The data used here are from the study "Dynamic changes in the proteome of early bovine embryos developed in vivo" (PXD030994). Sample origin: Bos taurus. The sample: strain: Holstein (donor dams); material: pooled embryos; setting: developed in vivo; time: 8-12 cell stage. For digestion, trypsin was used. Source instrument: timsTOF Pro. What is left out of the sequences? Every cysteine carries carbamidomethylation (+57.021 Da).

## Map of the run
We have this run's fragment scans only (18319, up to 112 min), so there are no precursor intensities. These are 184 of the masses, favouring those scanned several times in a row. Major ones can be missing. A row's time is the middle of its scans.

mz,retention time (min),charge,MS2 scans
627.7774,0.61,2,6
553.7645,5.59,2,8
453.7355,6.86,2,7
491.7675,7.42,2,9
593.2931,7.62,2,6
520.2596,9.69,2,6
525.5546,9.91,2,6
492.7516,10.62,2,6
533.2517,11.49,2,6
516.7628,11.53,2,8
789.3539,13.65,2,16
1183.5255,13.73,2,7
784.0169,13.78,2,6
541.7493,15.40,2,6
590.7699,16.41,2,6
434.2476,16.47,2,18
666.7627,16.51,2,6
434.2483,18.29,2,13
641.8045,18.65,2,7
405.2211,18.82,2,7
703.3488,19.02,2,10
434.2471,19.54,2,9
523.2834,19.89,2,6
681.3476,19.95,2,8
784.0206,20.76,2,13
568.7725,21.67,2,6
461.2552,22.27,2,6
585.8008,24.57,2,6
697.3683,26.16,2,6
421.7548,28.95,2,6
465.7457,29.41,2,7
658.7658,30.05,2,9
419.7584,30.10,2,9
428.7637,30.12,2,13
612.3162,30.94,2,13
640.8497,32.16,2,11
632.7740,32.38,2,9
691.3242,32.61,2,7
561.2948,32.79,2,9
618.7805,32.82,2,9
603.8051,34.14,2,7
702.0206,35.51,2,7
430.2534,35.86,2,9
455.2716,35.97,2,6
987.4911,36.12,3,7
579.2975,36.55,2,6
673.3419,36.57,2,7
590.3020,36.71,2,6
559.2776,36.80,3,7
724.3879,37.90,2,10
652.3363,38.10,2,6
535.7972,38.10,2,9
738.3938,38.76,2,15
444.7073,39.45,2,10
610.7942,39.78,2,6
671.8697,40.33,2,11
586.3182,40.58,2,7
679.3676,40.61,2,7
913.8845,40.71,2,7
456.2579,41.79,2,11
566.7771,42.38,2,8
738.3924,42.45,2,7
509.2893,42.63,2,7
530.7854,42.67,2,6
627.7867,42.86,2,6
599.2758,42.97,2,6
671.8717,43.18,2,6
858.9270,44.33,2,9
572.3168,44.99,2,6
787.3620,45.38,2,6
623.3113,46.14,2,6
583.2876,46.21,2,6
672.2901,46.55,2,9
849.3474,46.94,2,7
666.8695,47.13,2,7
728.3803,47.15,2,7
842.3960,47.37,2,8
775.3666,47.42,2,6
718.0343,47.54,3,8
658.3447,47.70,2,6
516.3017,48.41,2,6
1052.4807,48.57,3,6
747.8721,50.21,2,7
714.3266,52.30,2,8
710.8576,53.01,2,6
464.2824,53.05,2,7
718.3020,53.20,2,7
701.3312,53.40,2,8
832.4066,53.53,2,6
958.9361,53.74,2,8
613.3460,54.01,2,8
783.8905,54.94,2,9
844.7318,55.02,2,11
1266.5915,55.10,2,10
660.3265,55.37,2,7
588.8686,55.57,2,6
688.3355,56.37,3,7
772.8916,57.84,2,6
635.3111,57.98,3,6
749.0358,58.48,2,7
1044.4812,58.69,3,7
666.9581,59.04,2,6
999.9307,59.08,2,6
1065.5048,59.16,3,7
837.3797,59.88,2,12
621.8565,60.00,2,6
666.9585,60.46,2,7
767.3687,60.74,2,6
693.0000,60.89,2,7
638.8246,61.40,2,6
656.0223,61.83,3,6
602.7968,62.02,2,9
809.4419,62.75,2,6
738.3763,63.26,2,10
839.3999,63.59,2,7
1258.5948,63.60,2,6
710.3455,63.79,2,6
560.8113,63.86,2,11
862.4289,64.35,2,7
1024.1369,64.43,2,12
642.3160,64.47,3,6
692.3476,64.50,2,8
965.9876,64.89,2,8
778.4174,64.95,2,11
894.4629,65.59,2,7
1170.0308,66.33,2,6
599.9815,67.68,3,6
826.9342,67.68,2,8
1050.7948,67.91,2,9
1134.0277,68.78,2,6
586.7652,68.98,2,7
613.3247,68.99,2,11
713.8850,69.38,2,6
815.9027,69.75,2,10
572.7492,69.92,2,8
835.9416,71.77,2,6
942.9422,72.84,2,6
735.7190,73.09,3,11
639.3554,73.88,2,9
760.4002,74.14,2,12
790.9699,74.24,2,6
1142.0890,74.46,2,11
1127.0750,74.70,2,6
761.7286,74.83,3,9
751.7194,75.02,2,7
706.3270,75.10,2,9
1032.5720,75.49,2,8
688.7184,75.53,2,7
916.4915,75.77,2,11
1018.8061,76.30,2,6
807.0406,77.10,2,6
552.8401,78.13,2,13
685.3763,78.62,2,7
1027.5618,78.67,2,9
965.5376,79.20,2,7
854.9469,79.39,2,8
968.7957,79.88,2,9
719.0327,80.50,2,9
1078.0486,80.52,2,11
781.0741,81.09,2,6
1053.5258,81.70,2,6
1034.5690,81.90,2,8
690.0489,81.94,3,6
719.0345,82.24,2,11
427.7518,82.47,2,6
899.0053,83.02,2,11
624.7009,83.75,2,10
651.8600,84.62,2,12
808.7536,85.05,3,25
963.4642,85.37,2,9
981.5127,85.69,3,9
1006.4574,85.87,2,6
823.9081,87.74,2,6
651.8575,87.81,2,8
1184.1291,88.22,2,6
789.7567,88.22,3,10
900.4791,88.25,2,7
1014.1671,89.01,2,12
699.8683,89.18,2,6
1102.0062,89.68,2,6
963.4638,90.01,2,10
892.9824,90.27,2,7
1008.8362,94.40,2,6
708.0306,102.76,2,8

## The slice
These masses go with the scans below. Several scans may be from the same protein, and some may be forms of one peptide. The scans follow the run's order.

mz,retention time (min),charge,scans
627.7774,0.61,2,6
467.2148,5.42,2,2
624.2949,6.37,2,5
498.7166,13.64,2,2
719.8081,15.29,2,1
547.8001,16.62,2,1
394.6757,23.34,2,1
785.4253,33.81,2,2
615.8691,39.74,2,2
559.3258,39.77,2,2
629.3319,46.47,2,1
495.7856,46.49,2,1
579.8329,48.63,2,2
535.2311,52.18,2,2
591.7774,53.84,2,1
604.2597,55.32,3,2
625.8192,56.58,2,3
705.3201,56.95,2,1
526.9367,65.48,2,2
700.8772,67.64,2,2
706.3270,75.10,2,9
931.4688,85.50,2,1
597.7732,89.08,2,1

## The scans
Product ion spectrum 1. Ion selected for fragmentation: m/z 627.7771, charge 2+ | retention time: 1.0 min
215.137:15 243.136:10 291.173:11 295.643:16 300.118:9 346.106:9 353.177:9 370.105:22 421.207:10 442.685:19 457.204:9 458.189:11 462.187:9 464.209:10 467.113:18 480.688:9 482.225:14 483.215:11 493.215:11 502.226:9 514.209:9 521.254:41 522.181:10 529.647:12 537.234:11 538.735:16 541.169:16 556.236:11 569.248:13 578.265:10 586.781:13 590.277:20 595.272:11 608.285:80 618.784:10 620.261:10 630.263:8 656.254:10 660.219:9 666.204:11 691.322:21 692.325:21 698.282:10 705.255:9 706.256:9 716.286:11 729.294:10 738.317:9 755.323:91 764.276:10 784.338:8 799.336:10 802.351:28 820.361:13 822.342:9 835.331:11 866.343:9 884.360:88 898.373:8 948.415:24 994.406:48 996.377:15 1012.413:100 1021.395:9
Sequences that fit:
1. ELQEM(+15.99)STEGSK: almost certain, 99%
Fragment annotation: a2+ 215.137 | b2+ 243.136 | y6-H2O++ 295.643 | b3-H2O+ 353.177 | y8++ 442.685 | b4-H2O+ 482.225 | b4-NH3+ 483.215 | y5+ 521.254 | y6-H2O+ 590.277 | y6+ 608.285 | y7-CH4SO+ 691.322 | b6-H2O+ 716.286 | y7+ 755.323 | y8-CH4SO+ 820.361 | b7+ 835.331 | y8-H2O+ 866.343 | y8+ 884.360 | y9-CH4SO+ 948.415 | y9-H2O+ 994.406 | y9+ 1012.413 | b9+ 1021.395

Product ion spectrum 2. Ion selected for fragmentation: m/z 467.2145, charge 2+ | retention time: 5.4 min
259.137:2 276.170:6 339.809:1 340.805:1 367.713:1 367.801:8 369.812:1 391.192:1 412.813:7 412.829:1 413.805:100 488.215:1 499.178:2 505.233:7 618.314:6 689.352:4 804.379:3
Sequences that fit:
1. EDALNDTR: almost certain, 99%
Fragment annotation: y2-NH3+ 259.137 | y3+ 391.192 | y4+ 505.233 | y5+ 618.314 | y6+ 689.352 | y7+ 804.379

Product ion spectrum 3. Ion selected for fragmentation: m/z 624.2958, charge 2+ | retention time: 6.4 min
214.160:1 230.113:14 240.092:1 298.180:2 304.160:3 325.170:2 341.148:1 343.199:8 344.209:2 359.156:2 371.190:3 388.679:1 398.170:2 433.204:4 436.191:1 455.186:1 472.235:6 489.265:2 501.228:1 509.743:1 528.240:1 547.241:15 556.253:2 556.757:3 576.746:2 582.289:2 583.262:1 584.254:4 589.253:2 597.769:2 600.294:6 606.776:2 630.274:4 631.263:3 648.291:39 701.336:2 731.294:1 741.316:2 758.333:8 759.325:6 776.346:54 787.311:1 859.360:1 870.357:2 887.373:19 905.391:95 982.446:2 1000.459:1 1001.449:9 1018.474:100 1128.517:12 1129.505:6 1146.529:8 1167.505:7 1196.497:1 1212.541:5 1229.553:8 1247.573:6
Sequences that fit:
1. TQIEQTNEER: almost certain, 99%
Fragment annotation: b2+ 230.113 | y2+ 304.160 | b3+ 343.199 | internal-EQT 359.156 | internal-QIE 371.190 | y6++ 388.679 | y3+ 433.204 | b4+ 472.235 | y8-NH3++ 501.228 | y8++ 509.743 | y4+ 547.241 | b5-H2O+ 582.289 | b5-NH3+ 583.262 | b5+ 600.294 | y5-H2O+ 630.274 | y5-NH3+ 631.263 | y5+ 648.291 | b6+ 701.336 | y6-H2O+ 758.333 | y6-NH3+ 759.325 | y6+ 776.346 | y7-H2O+ 887.373 | y7+ 905.391 | y8-H2O+ 1000.459 | y8-NH3+ 1001.449 | y8+ 1018.474 | y9-H2O+ 1128.517 | y9-NH3+ 1129.505 | y9+ 1146.529 | prec+ 1247.573

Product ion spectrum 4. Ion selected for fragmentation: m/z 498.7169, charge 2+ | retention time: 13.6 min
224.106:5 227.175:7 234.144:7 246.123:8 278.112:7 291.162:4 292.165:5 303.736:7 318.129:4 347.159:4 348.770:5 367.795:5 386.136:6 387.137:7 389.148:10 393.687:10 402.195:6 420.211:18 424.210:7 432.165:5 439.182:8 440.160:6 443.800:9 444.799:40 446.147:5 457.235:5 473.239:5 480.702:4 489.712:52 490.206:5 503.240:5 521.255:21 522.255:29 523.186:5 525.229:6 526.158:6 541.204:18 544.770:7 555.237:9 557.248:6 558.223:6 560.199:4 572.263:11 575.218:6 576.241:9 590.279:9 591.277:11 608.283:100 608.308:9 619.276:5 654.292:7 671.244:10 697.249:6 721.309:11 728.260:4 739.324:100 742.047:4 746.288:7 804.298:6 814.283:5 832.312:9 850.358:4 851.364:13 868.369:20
Sequences that fit:
1. QEMSTEGSK: almost certain, 99%
Fragment annotation: y2+ 234.144 | y3+ 291.162 | internal-STE 318.129 | b3+ 389.148 | y4-H2O+ 402.195 | y4+ 420.211 | prec-H2O++ 489.712 | prec-NH3++ 490.206 | y5-H2O+ 503.240 | y5+ 521.255 | b5-NH3+ 560.199 | y6-H2O+ 590.279 | y6+ 608.283 | y7-H2O+ 721.309 | y7+ 739.324 | b8-H2O+ 832.312 | y8-H2O+ 850.358 | y8+ 868.369

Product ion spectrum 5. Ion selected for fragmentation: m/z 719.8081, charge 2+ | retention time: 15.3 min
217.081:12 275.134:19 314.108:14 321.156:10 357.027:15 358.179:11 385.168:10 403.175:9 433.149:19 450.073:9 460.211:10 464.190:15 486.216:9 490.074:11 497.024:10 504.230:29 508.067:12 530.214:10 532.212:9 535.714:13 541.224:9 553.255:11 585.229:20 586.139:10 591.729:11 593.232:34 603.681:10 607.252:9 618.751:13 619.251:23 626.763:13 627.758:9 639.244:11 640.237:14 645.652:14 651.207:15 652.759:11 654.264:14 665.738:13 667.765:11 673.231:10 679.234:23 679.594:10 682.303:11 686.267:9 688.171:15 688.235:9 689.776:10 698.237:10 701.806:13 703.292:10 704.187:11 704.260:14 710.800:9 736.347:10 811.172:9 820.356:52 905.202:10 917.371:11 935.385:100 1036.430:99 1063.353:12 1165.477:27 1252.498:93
Sequences that fit:
1. SVSETDVQEECR: almost certain, 99%
Fragment annotation: internal-SE 217.081 | b4-H2O+ 385.168 | b4+ 403.175 | y3+ 464.190 | b5-H2O+ 486.216 | b5+ 504.230 | y4+ 593.232 | b6+ 619.251 | y10++ 626.763 | y11-NH3++ 667.765 | y5-H2O+ 703.292 | y5-NH3+ 704.260 | prec-H2O++ 710.800 | y6+ 820.356 | y7-H2O+ 917.371 | y7+ 935.385 | y8+ 1036.430 | y9+ 1165.477 | y10+ 1252.498

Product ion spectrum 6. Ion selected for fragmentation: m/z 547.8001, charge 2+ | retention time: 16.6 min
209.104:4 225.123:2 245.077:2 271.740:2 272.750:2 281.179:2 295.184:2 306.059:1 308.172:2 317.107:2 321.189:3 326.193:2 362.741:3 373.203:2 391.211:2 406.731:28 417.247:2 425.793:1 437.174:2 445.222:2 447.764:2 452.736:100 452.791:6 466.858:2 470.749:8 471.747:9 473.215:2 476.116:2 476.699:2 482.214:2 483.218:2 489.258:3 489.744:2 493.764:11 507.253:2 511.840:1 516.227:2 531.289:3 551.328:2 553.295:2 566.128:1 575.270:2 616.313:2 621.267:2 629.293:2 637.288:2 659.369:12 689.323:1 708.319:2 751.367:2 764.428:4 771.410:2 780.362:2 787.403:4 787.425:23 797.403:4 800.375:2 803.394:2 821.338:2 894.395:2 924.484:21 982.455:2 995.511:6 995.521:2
Sequences that fit:
1. VAHQLEELR: almost certain, 99%
Fragment annotation: b3+ 308.172 | y3+ 417.247 | y8-H2O++ 489.258 | y5+ 659.369 | y6+ 787.425 | y7+ 924.484 | y8+ 995.521

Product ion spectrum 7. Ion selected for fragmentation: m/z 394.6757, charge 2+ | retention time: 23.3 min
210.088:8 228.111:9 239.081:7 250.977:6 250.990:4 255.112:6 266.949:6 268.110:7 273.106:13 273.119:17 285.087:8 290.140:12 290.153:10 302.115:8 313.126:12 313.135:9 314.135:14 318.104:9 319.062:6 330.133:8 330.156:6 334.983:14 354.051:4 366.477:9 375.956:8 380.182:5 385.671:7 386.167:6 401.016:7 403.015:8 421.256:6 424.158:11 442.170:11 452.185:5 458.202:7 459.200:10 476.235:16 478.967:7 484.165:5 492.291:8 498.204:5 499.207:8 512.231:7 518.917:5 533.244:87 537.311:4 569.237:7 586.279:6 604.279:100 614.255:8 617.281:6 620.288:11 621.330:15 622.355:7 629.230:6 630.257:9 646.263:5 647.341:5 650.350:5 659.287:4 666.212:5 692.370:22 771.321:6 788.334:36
Sequences that fit: unassigned

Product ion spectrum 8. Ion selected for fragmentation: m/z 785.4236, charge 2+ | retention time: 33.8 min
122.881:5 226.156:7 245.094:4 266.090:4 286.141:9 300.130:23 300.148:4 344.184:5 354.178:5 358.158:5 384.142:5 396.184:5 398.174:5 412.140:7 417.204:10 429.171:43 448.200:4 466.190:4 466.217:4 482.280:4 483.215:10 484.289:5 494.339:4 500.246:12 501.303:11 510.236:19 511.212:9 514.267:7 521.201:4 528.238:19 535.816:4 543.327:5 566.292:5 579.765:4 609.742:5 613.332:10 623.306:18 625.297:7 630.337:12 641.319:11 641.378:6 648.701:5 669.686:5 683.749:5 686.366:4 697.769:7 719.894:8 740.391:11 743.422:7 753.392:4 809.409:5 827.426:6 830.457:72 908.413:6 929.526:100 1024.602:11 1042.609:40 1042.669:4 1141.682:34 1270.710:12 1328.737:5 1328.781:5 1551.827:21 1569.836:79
Sequences that fit:
1. GGQGEVIVSIEEKPK: almost certain, 99%
Fragment annotation: y2-H2O+ 226.156 | internal-GEV 286.141 | b4+ 300.130 | b5-NH3+ 412.140 | b5+ 429.171 | a6+ 500.246 | y4+ 501.303 | b6-H2O+ 510.236 | b6-NH3+ 511.212 | b6+ 528.238 | a7+ 613.332 | b7-H2O+ 623.306 | y5+ 630.337 | b7+ 641.319 | y13-NH3++ 719.894 | b8+ 740.391 | y6+ 743.422 | b9-H2O+ 809.409 | b9+ 827.426 | y7+ 830.457 | y8+ 929.526 | y9-H2O+ 1024.602 | y9+ 1042.609 | y10+ 1141.682 | y11+ 1270.710 | prec+ 1569.836

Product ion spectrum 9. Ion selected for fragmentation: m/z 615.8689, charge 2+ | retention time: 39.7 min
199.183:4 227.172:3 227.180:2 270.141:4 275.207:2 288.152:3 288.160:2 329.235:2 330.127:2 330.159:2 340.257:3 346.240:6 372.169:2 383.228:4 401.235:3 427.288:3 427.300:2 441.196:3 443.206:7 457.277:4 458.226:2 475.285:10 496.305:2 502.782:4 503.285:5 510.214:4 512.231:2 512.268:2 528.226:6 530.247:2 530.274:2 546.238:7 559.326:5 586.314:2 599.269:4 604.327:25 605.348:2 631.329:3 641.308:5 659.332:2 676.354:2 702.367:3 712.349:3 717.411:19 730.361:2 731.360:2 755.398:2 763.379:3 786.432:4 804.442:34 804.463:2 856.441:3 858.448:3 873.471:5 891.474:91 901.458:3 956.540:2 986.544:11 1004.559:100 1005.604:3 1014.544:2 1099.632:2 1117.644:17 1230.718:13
Sequences that fit:
1. LLLSSLEEAKK: almost certain, 99%
Fragment annotation: a2+ 199.183 | b2+ 227.172 | internal-LSS-H2O 270.141 | y2+ 275.207 | internal-LSS 288.152 | internal-EEA 330.127 | b3+ 340.257 | y3+ 346.240 | internal-LLSS 401.235 | b4+ 427.288 | y4-H2O+ 457.277 | internal-EEAK 458.226 | y4+ 475.285 | b5-H2O+ 496.305 | y9++ 502.782 | y10++ 559.326 | y5-H2O+ 586.314 | y5+ 604.327 | y6+ 717.411 | y7-H2O+ 786.432 | y7+ 804.442 | y8-H2O+ 873.471 | y8+ 891.474 | b9+ 956.540 | y9-H2O+ 986.544 | y9+ 1004.559 | y10-H2O+ 1099.632 | y10+ 1117.644 | prec+ 1230.718

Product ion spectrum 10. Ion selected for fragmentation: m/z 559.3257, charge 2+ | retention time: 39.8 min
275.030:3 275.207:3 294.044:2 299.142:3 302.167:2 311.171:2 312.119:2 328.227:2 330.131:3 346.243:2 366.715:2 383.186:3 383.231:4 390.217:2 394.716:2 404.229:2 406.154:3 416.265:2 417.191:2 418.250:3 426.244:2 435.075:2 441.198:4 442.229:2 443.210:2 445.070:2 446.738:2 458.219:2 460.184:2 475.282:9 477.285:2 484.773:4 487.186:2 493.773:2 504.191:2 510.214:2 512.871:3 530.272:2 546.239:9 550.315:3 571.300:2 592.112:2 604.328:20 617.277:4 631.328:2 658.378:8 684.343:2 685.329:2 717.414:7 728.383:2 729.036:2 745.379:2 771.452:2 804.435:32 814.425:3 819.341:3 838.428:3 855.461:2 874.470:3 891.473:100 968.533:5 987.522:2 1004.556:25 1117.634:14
Relative to scan 9, the neutral mass is about 113.09 Da lighter. Recurring here: scan 9's y2+, y3+, y4+, y5+, y6+, y7+, y8+ and y9+.
Sequences that fit:
1. LLSSLEEAKK: almost certain, 99%
Fragment annotation: y2+ 275.207 | y3+ 346.243 | b4-H2O+ 383.231 | internal-LEEA 443.210 | internal-EEAK 458.219 | y4+ 475.282 | y9-H2O++ 493.773 | prec-H2O++ 550.315 | y5+ 604.328 | y6+ 717.414 | y7+ 804.435 | y8+ 891.473 | y9-NH3+ 987.522 | y9+ 1004.556 | prec+ 1117.634

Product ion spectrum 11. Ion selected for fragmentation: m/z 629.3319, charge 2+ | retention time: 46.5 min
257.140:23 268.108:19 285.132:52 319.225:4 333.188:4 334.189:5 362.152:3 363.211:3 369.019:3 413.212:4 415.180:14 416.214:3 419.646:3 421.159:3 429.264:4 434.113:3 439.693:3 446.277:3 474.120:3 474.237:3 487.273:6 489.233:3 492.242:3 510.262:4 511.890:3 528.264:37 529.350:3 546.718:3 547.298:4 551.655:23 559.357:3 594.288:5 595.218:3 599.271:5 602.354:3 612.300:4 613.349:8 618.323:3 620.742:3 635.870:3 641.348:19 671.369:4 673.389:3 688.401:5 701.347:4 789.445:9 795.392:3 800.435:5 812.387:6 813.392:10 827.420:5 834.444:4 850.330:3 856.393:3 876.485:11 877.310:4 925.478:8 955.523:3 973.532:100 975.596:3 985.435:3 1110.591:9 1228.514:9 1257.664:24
Sequences that fit:
1. FHPSTEIIWK: almost certain, 99%
Fragment annotation: a2+ 257.140 | b2+ 285.132 | y2+ 333.188 | internal-PSTE 415.180 | y3+ 446.277 | y8++ 487.273 | internal-PSTEI 528.264 | y9-NH3++ 547.298 | y4+ 559.357 | internal-PSTEII 641.348 | y5-NH3+ 671.369 | y5+ 688.401 | y6+ 789.445 | b7+ 812.387 | y7+ 876.485 | b8+ 925.478 | y8-H2O+ 955.523 | y8+ 973.532 | y9+ 1110.591 | prec+ 1257.664

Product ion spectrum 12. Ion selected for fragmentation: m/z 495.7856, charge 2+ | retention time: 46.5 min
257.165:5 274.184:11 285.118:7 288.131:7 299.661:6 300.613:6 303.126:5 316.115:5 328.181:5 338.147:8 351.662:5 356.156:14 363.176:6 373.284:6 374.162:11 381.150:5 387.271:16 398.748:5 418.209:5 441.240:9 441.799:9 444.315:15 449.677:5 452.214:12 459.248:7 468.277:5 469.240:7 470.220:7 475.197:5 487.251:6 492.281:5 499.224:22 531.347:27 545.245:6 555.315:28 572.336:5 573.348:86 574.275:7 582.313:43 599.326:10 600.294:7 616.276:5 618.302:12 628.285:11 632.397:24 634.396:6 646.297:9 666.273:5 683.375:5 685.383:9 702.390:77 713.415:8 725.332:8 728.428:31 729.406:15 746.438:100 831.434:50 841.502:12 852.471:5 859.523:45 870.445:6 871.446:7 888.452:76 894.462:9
Sequences that fit:
1. MLNTSALLK: almost certain, 99%
Fragment annotation: y3+ 373.284 | y4+ 444.315 | y5+ 531.347 | b6+ 618.302 | y6+ 632.397 | y7-H2O+ 728.428 | y7-NH3+ 729.406 | y7+ 746.438 | y8-H2O+ 841.502 | y8+ 859.523

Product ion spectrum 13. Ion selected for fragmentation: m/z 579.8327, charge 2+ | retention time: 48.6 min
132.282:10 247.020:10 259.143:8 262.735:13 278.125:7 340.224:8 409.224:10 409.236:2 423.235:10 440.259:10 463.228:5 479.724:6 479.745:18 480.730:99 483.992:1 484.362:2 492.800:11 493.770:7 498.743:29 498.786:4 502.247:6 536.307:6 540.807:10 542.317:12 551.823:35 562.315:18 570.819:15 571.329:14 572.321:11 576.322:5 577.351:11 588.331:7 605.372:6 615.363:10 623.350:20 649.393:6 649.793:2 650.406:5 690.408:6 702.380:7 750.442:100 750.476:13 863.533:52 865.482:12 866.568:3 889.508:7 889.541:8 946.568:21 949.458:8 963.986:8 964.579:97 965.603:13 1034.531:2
Sequences that fit:
1. GHTLTLIFTR: almost certain, 99%
Fragment annotation: y2-NH3+ 259.143 | b3-H2O+ 278.125 | b4+ 409.224 | y3+ 423.235 | y9-H2O++ 542.317 | prec-H2O++ 570.819 | prec-NH3++ 571.329 | b6+ 623.350 | y5+ 649.393 | y6+ 750.442 | y7+ 863.533 | b8-H2O+ 865.482 | y8-H2O+ 946.568 | y8+ 964.579

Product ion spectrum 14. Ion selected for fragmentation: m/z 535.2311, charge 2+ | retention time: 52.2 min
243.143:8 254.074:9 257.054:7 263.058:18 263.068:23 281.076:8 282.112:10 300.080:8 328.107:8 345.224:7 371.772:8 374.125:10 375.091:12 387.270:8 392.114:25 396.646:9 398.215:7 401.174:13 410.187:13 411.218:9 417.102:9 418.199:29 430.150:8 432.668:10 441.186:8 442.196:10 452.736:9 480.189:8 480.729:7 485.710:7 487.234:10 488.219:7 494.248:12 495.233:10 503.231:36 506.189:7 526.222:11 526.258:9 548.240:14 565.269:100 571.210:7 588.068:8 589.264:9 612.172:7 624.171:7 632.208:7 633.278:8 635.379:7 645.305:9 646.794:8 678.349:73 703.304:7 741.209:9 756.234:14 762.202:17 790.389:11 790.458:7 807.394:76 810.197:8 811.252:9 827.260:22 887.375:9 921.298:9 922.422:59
Sequences that fit:
1. M(+15.99)DELFQDR: almost certain, 99%
Fragment annotation: b2+ 263.068 | b3+ 392.114 | y3-NH3+ 401.174 | y3+ 418.199 | prec-CH4SO++ 503.231 | prec-H2O++ 526.222 | y4-NH3+ 548.240 | y4+ 565.269 | y5+ 678.349 | y6+ 807.394 | y7+ 922.422

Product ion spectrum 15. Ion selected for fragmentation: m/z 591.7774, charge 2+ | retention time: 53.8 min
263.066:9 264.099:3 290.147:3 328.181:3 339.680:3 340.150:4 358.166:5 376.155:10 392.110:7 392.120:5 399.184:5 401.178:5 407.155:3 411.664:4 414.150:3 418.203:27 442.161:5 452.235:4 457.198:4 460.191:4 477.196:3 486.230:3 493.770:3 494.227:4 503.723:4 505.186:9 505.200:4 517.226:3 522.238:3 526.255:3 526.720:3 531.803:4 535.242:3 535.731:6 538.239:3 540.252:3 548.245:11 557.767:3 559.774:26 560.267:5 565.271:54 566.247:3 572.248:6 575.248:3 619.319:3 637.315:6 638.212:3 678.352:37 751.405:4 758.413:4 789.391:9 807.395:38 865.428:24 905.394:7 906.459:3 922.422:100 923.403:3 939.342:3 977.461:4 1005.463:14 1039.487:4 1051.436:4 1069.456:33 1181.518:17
Compared with scan 14, the neutral mass is about 113.09 Da heavier. Recurring here: scan 14's y3+, y4+, y5+, y6+ and y7+. Moved by the same mass: scan 14's b2+ to 376.155 (b3+ here), b3+ to 505.200 (b4+ here).
Sequences that fit:
1. IM(+15.99)DELFQDR: almost certain, 99%
Fragment annotation: internal-M(+15.99)D 263.066 | y2+ 290.147 | y5++ 339.680 | b3+ 376.155 | internal-M(+15.99)DE 392.110 | y3-NH3+ 401.178 | y3+ 418.203 | a4+ 477.196 | b4+ 505.200 | y8-NH3++ 526.720 | y8++ 535.242 | y4-NH3+ 548.245 | prec-CH4SO++ 559.774 | y4+ 565.271 | y5+ 678.352 | y6-H2O+ 789.391 | y6+ 807.395 | y7-NH3+ 905.394 | y7+ 922.422 | y8-CH4SO+ 1005.463 | y8-H2O+ 1051.436 | y8+ 1069.456

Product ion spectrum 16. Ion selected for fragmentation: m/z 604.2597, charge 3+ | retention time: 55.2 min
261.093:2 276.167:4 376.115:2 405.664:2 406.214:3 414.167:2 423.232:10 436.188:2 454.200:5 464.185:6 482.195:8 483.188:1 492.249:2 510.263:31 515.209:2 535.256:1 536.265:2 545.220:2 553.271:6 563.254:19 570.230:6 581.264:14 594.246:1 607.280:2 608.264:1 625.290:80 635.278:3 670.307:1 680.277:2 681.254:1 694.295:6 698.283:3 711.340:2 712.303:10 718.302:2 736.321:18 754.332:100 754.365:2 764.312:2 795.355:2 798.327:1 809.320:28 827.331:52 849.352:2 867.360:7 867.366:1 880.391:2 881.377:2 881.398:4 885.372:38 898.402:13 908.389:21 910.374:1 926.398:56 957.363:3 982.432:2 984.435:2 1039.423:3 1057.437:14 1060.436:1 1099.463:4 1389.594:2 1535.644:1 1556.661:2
Sequences that fit:
1. EQSHVMDVMEDSFTR: almost certain, 99%
Fragment annotation: y2+ 276.167 | internal-MED 376.115 | b7++ 414.167 | y3+ 423.232 | a4+ 454.200 | b4-H2O+ 464.185 | b4+ 482.195 | y4-H2O+ 492.249 | y4+ 510.263 | a5+ 553.271 | b5-H2O+ 563.254 | b5+ 581.264 | y5-H2O+ 607.280 | y5-NH3+ 608.264 | y5+ 625.290 | b6-H2O+ 694.295 | b6+ 712.303 | y6-H2O+ 736.321 | y6+ 754.332 | b7-H2O+ 809.320 | b7+ 827.331 | y7-H2O+ 867.366 | y7+ 885.372 | a8+ 898.402 | b8-H2O+ 908.389 | b8+ 926.398 | y8+ 984.435 | b9-H2O+ 1039.423 | b9+ 1057.437 | y9+ 1099.463 | y13-H2O+ 1535.644

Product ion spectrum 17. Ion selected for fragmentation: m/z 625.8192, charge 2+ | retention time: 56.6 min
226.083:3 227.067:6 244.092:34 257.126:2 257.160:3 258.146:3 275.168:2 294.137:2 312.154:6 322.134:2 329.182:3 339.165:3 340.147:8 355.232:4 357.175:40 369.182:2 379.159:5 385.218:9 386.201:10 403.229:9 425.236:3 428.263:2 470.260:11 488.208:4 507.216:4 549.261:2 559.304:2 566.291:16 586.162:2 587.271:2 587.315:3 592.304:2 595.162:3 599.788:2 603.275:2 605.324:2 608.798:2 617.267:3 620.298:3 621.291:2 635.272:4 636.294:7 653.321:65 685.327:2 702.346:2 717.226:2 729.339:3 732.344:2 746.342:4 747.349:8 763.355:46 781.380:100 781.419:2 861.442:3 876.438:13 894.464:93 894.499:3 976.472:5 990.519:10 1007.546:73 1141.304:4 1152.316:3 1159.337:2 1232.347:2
Sequences that fit:
1. DQLLQSYQQK: almost certain, 99%
Fragment annotation: b2-H2O+ 226.083 | b2-NH3+ 227.067 | b2+ 244.092 | y2-H2O+ 257.160 | y2-NH3+ 258.146 | y2+ 275.168 | a3+ 329.182 | b3-H2O+ 339.165 | b3-NH3+ 340.147 | internal-QLL 355.232 | b3+ 357.175 | internal-QSY 379.159 | y3-H2O+ 385.218 | y3-NH3+ 386.201 | y3+ 403.229 | b4+ 470.260 | internal-QSYQ 507.216 | y4-NH3+ 549.261 | y9-H2O++ 559.304 | y4+ 566.291 | y5-NH3+ 636.294 | y5+ 653.321 | y6+ 781.380 | y7+ 894.464 | b8+ 976.472 | y8-NH3+ 990.519 | y8+ 1007.546

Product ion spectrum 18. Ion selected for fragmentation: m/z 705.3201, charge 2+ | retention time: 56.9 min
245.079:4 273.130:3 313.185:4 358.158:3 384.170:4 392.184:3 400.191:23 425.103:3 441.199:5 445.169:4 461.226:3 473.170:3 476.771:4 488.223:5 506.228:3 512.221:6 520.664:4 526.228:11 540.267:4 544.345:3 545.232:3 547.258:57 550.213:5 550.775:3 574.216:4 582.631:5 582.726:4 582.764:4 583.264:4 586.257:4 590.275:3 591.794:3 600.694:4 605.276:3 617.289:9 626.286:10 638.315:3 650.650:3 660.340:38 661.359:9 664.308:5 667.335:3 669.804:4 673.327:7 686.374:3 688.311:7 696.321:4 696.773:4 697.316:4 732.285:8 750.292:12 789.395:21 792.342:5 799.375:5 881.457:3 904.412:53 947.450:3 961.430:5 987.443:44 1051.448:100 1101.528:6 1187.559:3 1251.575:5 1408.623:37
Sequences that fit:
1. ASSIM(+15.99)DELFQD(-18.01)R: highly likely, 85%
2. another sequence or form: less likely, 15%
Fragment annotation: internal-DEL 358.158 | y3+ 400.191 | b5-H2O+ 488.223 | b5+ 506.228 | y8++ 526.228 | y4+ 547.258 | y9++ 582.764 | y9++ M+1 583.264 | y10-H2O++ 617.289 | y10++ 626.286 | y5+ 660.340 | y11++ 669.804 | prec-H2O++ 696.321 | b7-H2O+ 732.285 | b7+ 750.292 | y6+ 789.395 | b8-CH4SO+ 799.375 | y7+ 904.412 | y8+ 1051.448 | y10-CH4SO+ 1187.559 | y10+ 1251.575

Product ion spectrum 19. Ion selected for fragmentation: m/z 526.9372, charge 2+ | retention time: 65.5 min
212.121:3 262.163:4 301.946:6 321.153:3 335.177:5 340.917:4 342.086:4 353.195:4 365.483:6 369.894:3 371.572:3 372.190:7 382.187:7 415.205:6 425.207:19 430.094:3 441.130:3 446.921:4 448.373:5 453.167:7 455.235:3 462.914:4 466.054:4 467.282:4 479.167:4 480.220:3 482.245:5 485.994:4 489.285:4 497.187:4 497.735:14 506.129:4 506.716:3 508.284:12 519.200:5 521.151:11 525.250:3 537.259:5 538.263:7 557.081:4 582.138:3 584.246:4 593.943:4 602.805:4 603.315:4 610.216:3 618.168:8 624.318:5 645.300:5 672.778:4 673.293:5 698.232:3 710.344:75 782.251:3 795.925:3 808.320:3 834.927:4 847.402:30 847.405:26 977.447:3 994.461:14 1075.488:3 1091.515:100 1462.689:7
Sequences that fit: not identified

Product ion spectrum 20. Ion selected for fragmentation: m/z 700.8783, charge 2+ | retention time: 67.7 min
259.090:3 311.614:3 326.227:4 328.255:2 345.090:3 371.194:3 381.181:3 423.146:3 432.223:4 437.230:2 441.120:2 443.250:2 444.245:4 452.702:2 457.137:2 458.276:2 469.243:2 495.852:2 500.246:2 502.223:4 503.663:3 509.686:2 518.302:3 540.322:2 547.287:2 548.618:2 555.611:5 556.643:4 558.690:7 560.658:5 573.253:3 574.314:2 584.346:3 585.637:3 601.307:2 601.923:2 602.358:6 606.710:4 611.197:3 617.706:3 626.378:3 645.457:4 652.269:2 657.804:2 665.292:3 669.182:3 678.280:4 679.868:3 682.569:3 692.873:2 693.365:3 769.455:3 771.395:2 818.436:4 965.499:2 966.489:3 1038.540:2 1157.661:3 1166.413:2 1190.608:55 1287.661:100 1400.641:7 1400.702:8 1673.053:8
Sequences that fit:
1. IPPGAFSELSNLR: almost certain, 99%
Fragment annotation: y10++ 547.287 | y5-H2O+ 584.346 | y5+ 602.358 | y7+ 818.436 | y8+ 965.499 | y11+ 1190.608 | y12+ 1287.661

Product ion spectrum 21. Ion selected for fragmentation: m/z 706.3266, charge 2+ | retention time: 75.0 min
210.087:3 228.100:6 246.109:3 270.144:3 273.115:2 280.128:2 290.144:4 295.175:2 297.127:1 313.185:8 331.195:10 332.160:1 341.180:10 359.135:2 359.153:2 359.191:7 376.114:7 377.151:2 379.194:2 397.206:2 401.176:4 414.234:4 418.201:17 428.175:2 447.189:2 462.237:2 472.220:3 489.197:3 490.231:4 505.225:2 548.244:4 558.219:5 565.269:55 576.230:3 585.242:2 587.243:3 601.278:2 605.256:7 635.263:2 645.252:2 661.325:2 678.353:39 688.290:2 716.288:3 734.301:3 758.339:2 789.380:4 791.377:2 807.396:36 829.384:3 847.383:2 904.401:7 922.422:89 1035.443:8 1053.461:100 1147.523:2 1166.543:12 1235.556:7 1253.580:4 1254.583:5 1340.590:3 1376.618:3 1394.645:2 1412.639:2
Against scan 15, this peptide measures about 229.10 Da heavier. The peaks in common include scan 15's y2+, y3+, y4+, y5+, y6+ and y7+. Shifted by that mass: that scan's b3+ to 605.256 (b6+ here), b4+ to 734.301 (b7+ here).
Sequences that fit:
1. ASSIMDELFQDR: almost certain, 99%
Fragment annotation: b3-H2O+ 228.100 | b3+ 246.109 | y2-NH3+ 273.115 | y2+ 290.144 | a4+ 331.195 | internal-SIM 332.160 | b4-H2O+ 341.180 | b4+ 359.191 | internal-MDE 376.114 | y3-NH3+ 401.176 | y3+ 418.201 | internal-SIMD 447.189 | a5+ 462.237 | b5-H2O+ 472.220 | internal-IMDE 489.197 | b5+ 490.231 | internal-DELF 505.225 | y4-NH3+ 548.244 | y4+ 565.269 | b6-H2O+ 587.243 | b6+ 605.256 | y5-NH3+ 661.325 | y5+ 678.353 | b7-H2O+ 716.288 | b7+ 734.301 | y6-H2O+ 789.380 | y6+ 807.396 | b8+ 847.383 | y7-H2O+ 904.401 | y7+ 922.422 | y8-H2O+ 1035.443 | y8+ 1053.461 | y9+ 1166.543 | y10-H2O+ 1235.556 | y10+ 1253.580 | y10+ M+1 1254.583

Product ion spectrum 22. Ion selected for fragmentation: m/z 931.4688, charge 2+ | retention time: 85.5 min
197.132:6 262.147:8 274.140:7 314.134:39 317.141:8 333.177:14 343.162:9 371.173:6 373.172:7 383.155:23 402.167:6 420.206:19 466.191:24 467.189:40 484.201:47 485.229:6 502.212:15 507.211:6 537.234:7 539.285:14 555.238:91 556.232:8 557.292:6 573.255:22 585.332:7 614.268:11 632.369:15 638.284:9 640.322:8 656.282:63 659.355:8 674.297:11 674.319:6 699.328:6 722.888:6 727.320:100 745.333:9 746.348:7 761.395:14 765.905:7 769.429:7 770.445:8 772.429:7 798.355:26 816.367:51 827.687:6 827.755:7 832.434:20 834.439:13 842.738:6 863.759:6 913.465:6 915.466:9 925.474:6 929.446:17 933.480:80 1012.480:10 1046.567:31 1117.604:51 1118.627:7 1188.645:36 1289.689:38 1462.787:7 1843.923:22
Sequences that fit:
1. (+42.01)-AAESTATAAITAELVSADK: almost certain, 99%
Fragment annotation: internal-TAT 274.140 | b3+ 314.134 | y3+ 333.177 | internal-VSAD 373.172 | b4-H2O+ 383.155 | y4+ 420.206 | b5-H2O+ 484.201 | b5+ 502.212 | b6-H2O+ 555.238 | b6+ 573.255 | y6+ 632.369 | b7-H2O+ 656.282 | b7+ 674.297 | y15-NH3++ 722.888 | b8-H2O+ 727.320 | b8+ 745.333 | y7+ 761.395 | y16-H2O++ 765.905 | b9-H2O+ 798.355 | b9+ 816.367 | y8+ 832.434 | y9-H2O+ 915.466 | b10+ 929.446 | y9+ 933.480 | b11-H2O+ 1012.480 | y10+ 1046.567 | y11+ 1117.604 | y12+ 1188.645 | y13+ 1289.689

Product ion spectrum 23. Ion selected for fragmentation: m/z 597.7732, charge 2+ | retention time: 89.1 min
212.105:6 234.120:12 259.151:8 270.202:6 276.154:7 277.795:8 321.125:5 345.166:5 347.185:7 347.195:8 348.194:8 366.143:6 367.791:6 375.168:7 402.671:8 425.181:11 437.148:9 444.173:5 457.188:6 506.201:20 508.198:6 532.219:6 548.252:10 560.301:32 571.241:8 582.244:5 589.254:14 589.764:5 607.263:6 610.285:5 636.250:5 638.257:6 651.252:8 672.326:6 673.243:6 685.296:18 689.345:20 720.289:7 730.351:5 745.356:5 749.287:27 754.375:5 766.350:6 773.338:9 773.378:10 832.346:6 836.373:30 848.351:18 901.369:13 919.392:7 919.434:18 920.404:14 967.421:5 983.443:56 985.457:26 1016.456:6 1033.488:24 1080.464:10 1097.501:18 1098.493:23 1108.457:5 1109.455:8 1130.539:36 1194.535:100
Sequences that fit:
1. PNFM(+15.99)ENVAEK: almost certain, 99%
Fragment annotation: b2+ 212.105 | y2+ 276.154 | y3+ 347.195 | b4+ 506.201 | y5+ 560.301 | prec-NH3++ 589.254 | y6-NH3+ 672.326 | y6+ 689.345 | b6+ 749.287 | y7+ 836.373 | b7+ 848.351 | b8-H2O+ 901.369 | b8+ 919.392 | y8+ 983.443 | y9-CH4SO+ 1033.488 | y9-NH3+ 1080.464 | y9+ 1097.501 | prec+ 1194.535

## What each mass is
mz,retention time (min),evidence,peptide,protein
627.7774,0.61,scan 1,ELQEM(+15.99)STEGSK,CLU
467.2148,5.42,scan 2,EDALNDTR,CLU
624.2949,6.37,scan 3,TQIEQTNEER,CLU
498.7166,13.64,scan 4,QEMSTEGSK,CLU
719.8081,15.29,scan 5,SVSETDVQEECR,NASP
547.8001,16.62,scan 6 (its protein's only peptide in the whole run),VAHQLEELR,CHGA (rests on one peptide)
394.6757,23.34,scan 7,unknown,-
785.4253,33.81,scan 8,GGQGEVIVSIEEKPK,NASP
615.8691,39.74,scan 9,LLLSSLEEAKK,CLU
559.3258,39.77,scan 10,LLSSLEEAKK,CLU
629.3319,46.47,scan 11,FHPSTEIIWK,CD58
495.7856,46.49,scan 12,MLNTSALLK,CLU
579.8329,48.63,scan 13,GHTLTLIFTR,LAMP1
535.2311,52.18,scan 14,M(+15.99)DELFQDR,CLU
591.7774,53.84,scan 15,IM(+15.99)DELFQDR,CLU
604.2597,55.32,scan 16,EQSHVMDVMEDSFTR,CLU
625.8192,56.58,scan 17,DQLLQSYQQK,CLU
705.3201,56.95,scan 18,ASSIM(+15.99)DELFQD(-18.01)R,CLU
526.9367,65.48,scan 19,unknown,-
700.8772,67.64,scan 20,IPPGAFSELSNLR,PODN
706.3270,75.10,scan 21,ASSIMDELFQDR,CLU
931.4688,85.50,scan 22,(+42.01)-AAESTATAAITAELVSADK,NASP
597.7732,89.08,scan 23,PNFM(+15.99)ENVAEK,CLU

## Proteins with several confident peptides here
- Scans 1, 2, 3, 4, 9, 10, 12, 14, 15, 16, 17, 18, 21 and 23: 13 peptides of Clusterin (CLU, P17697). These scans cover residues 24-34, 52-61, 63-73, 76-83, 162-188, 334-352 and 418-427 of its 439 residues.
- Scans 5, 8 and 22: 3 peptides of Nuclear autoantigenic sperm protein (NASP, Q2T9P4). These scans cover residues 2-20, 244-255 and 258-272 of its 777 residues.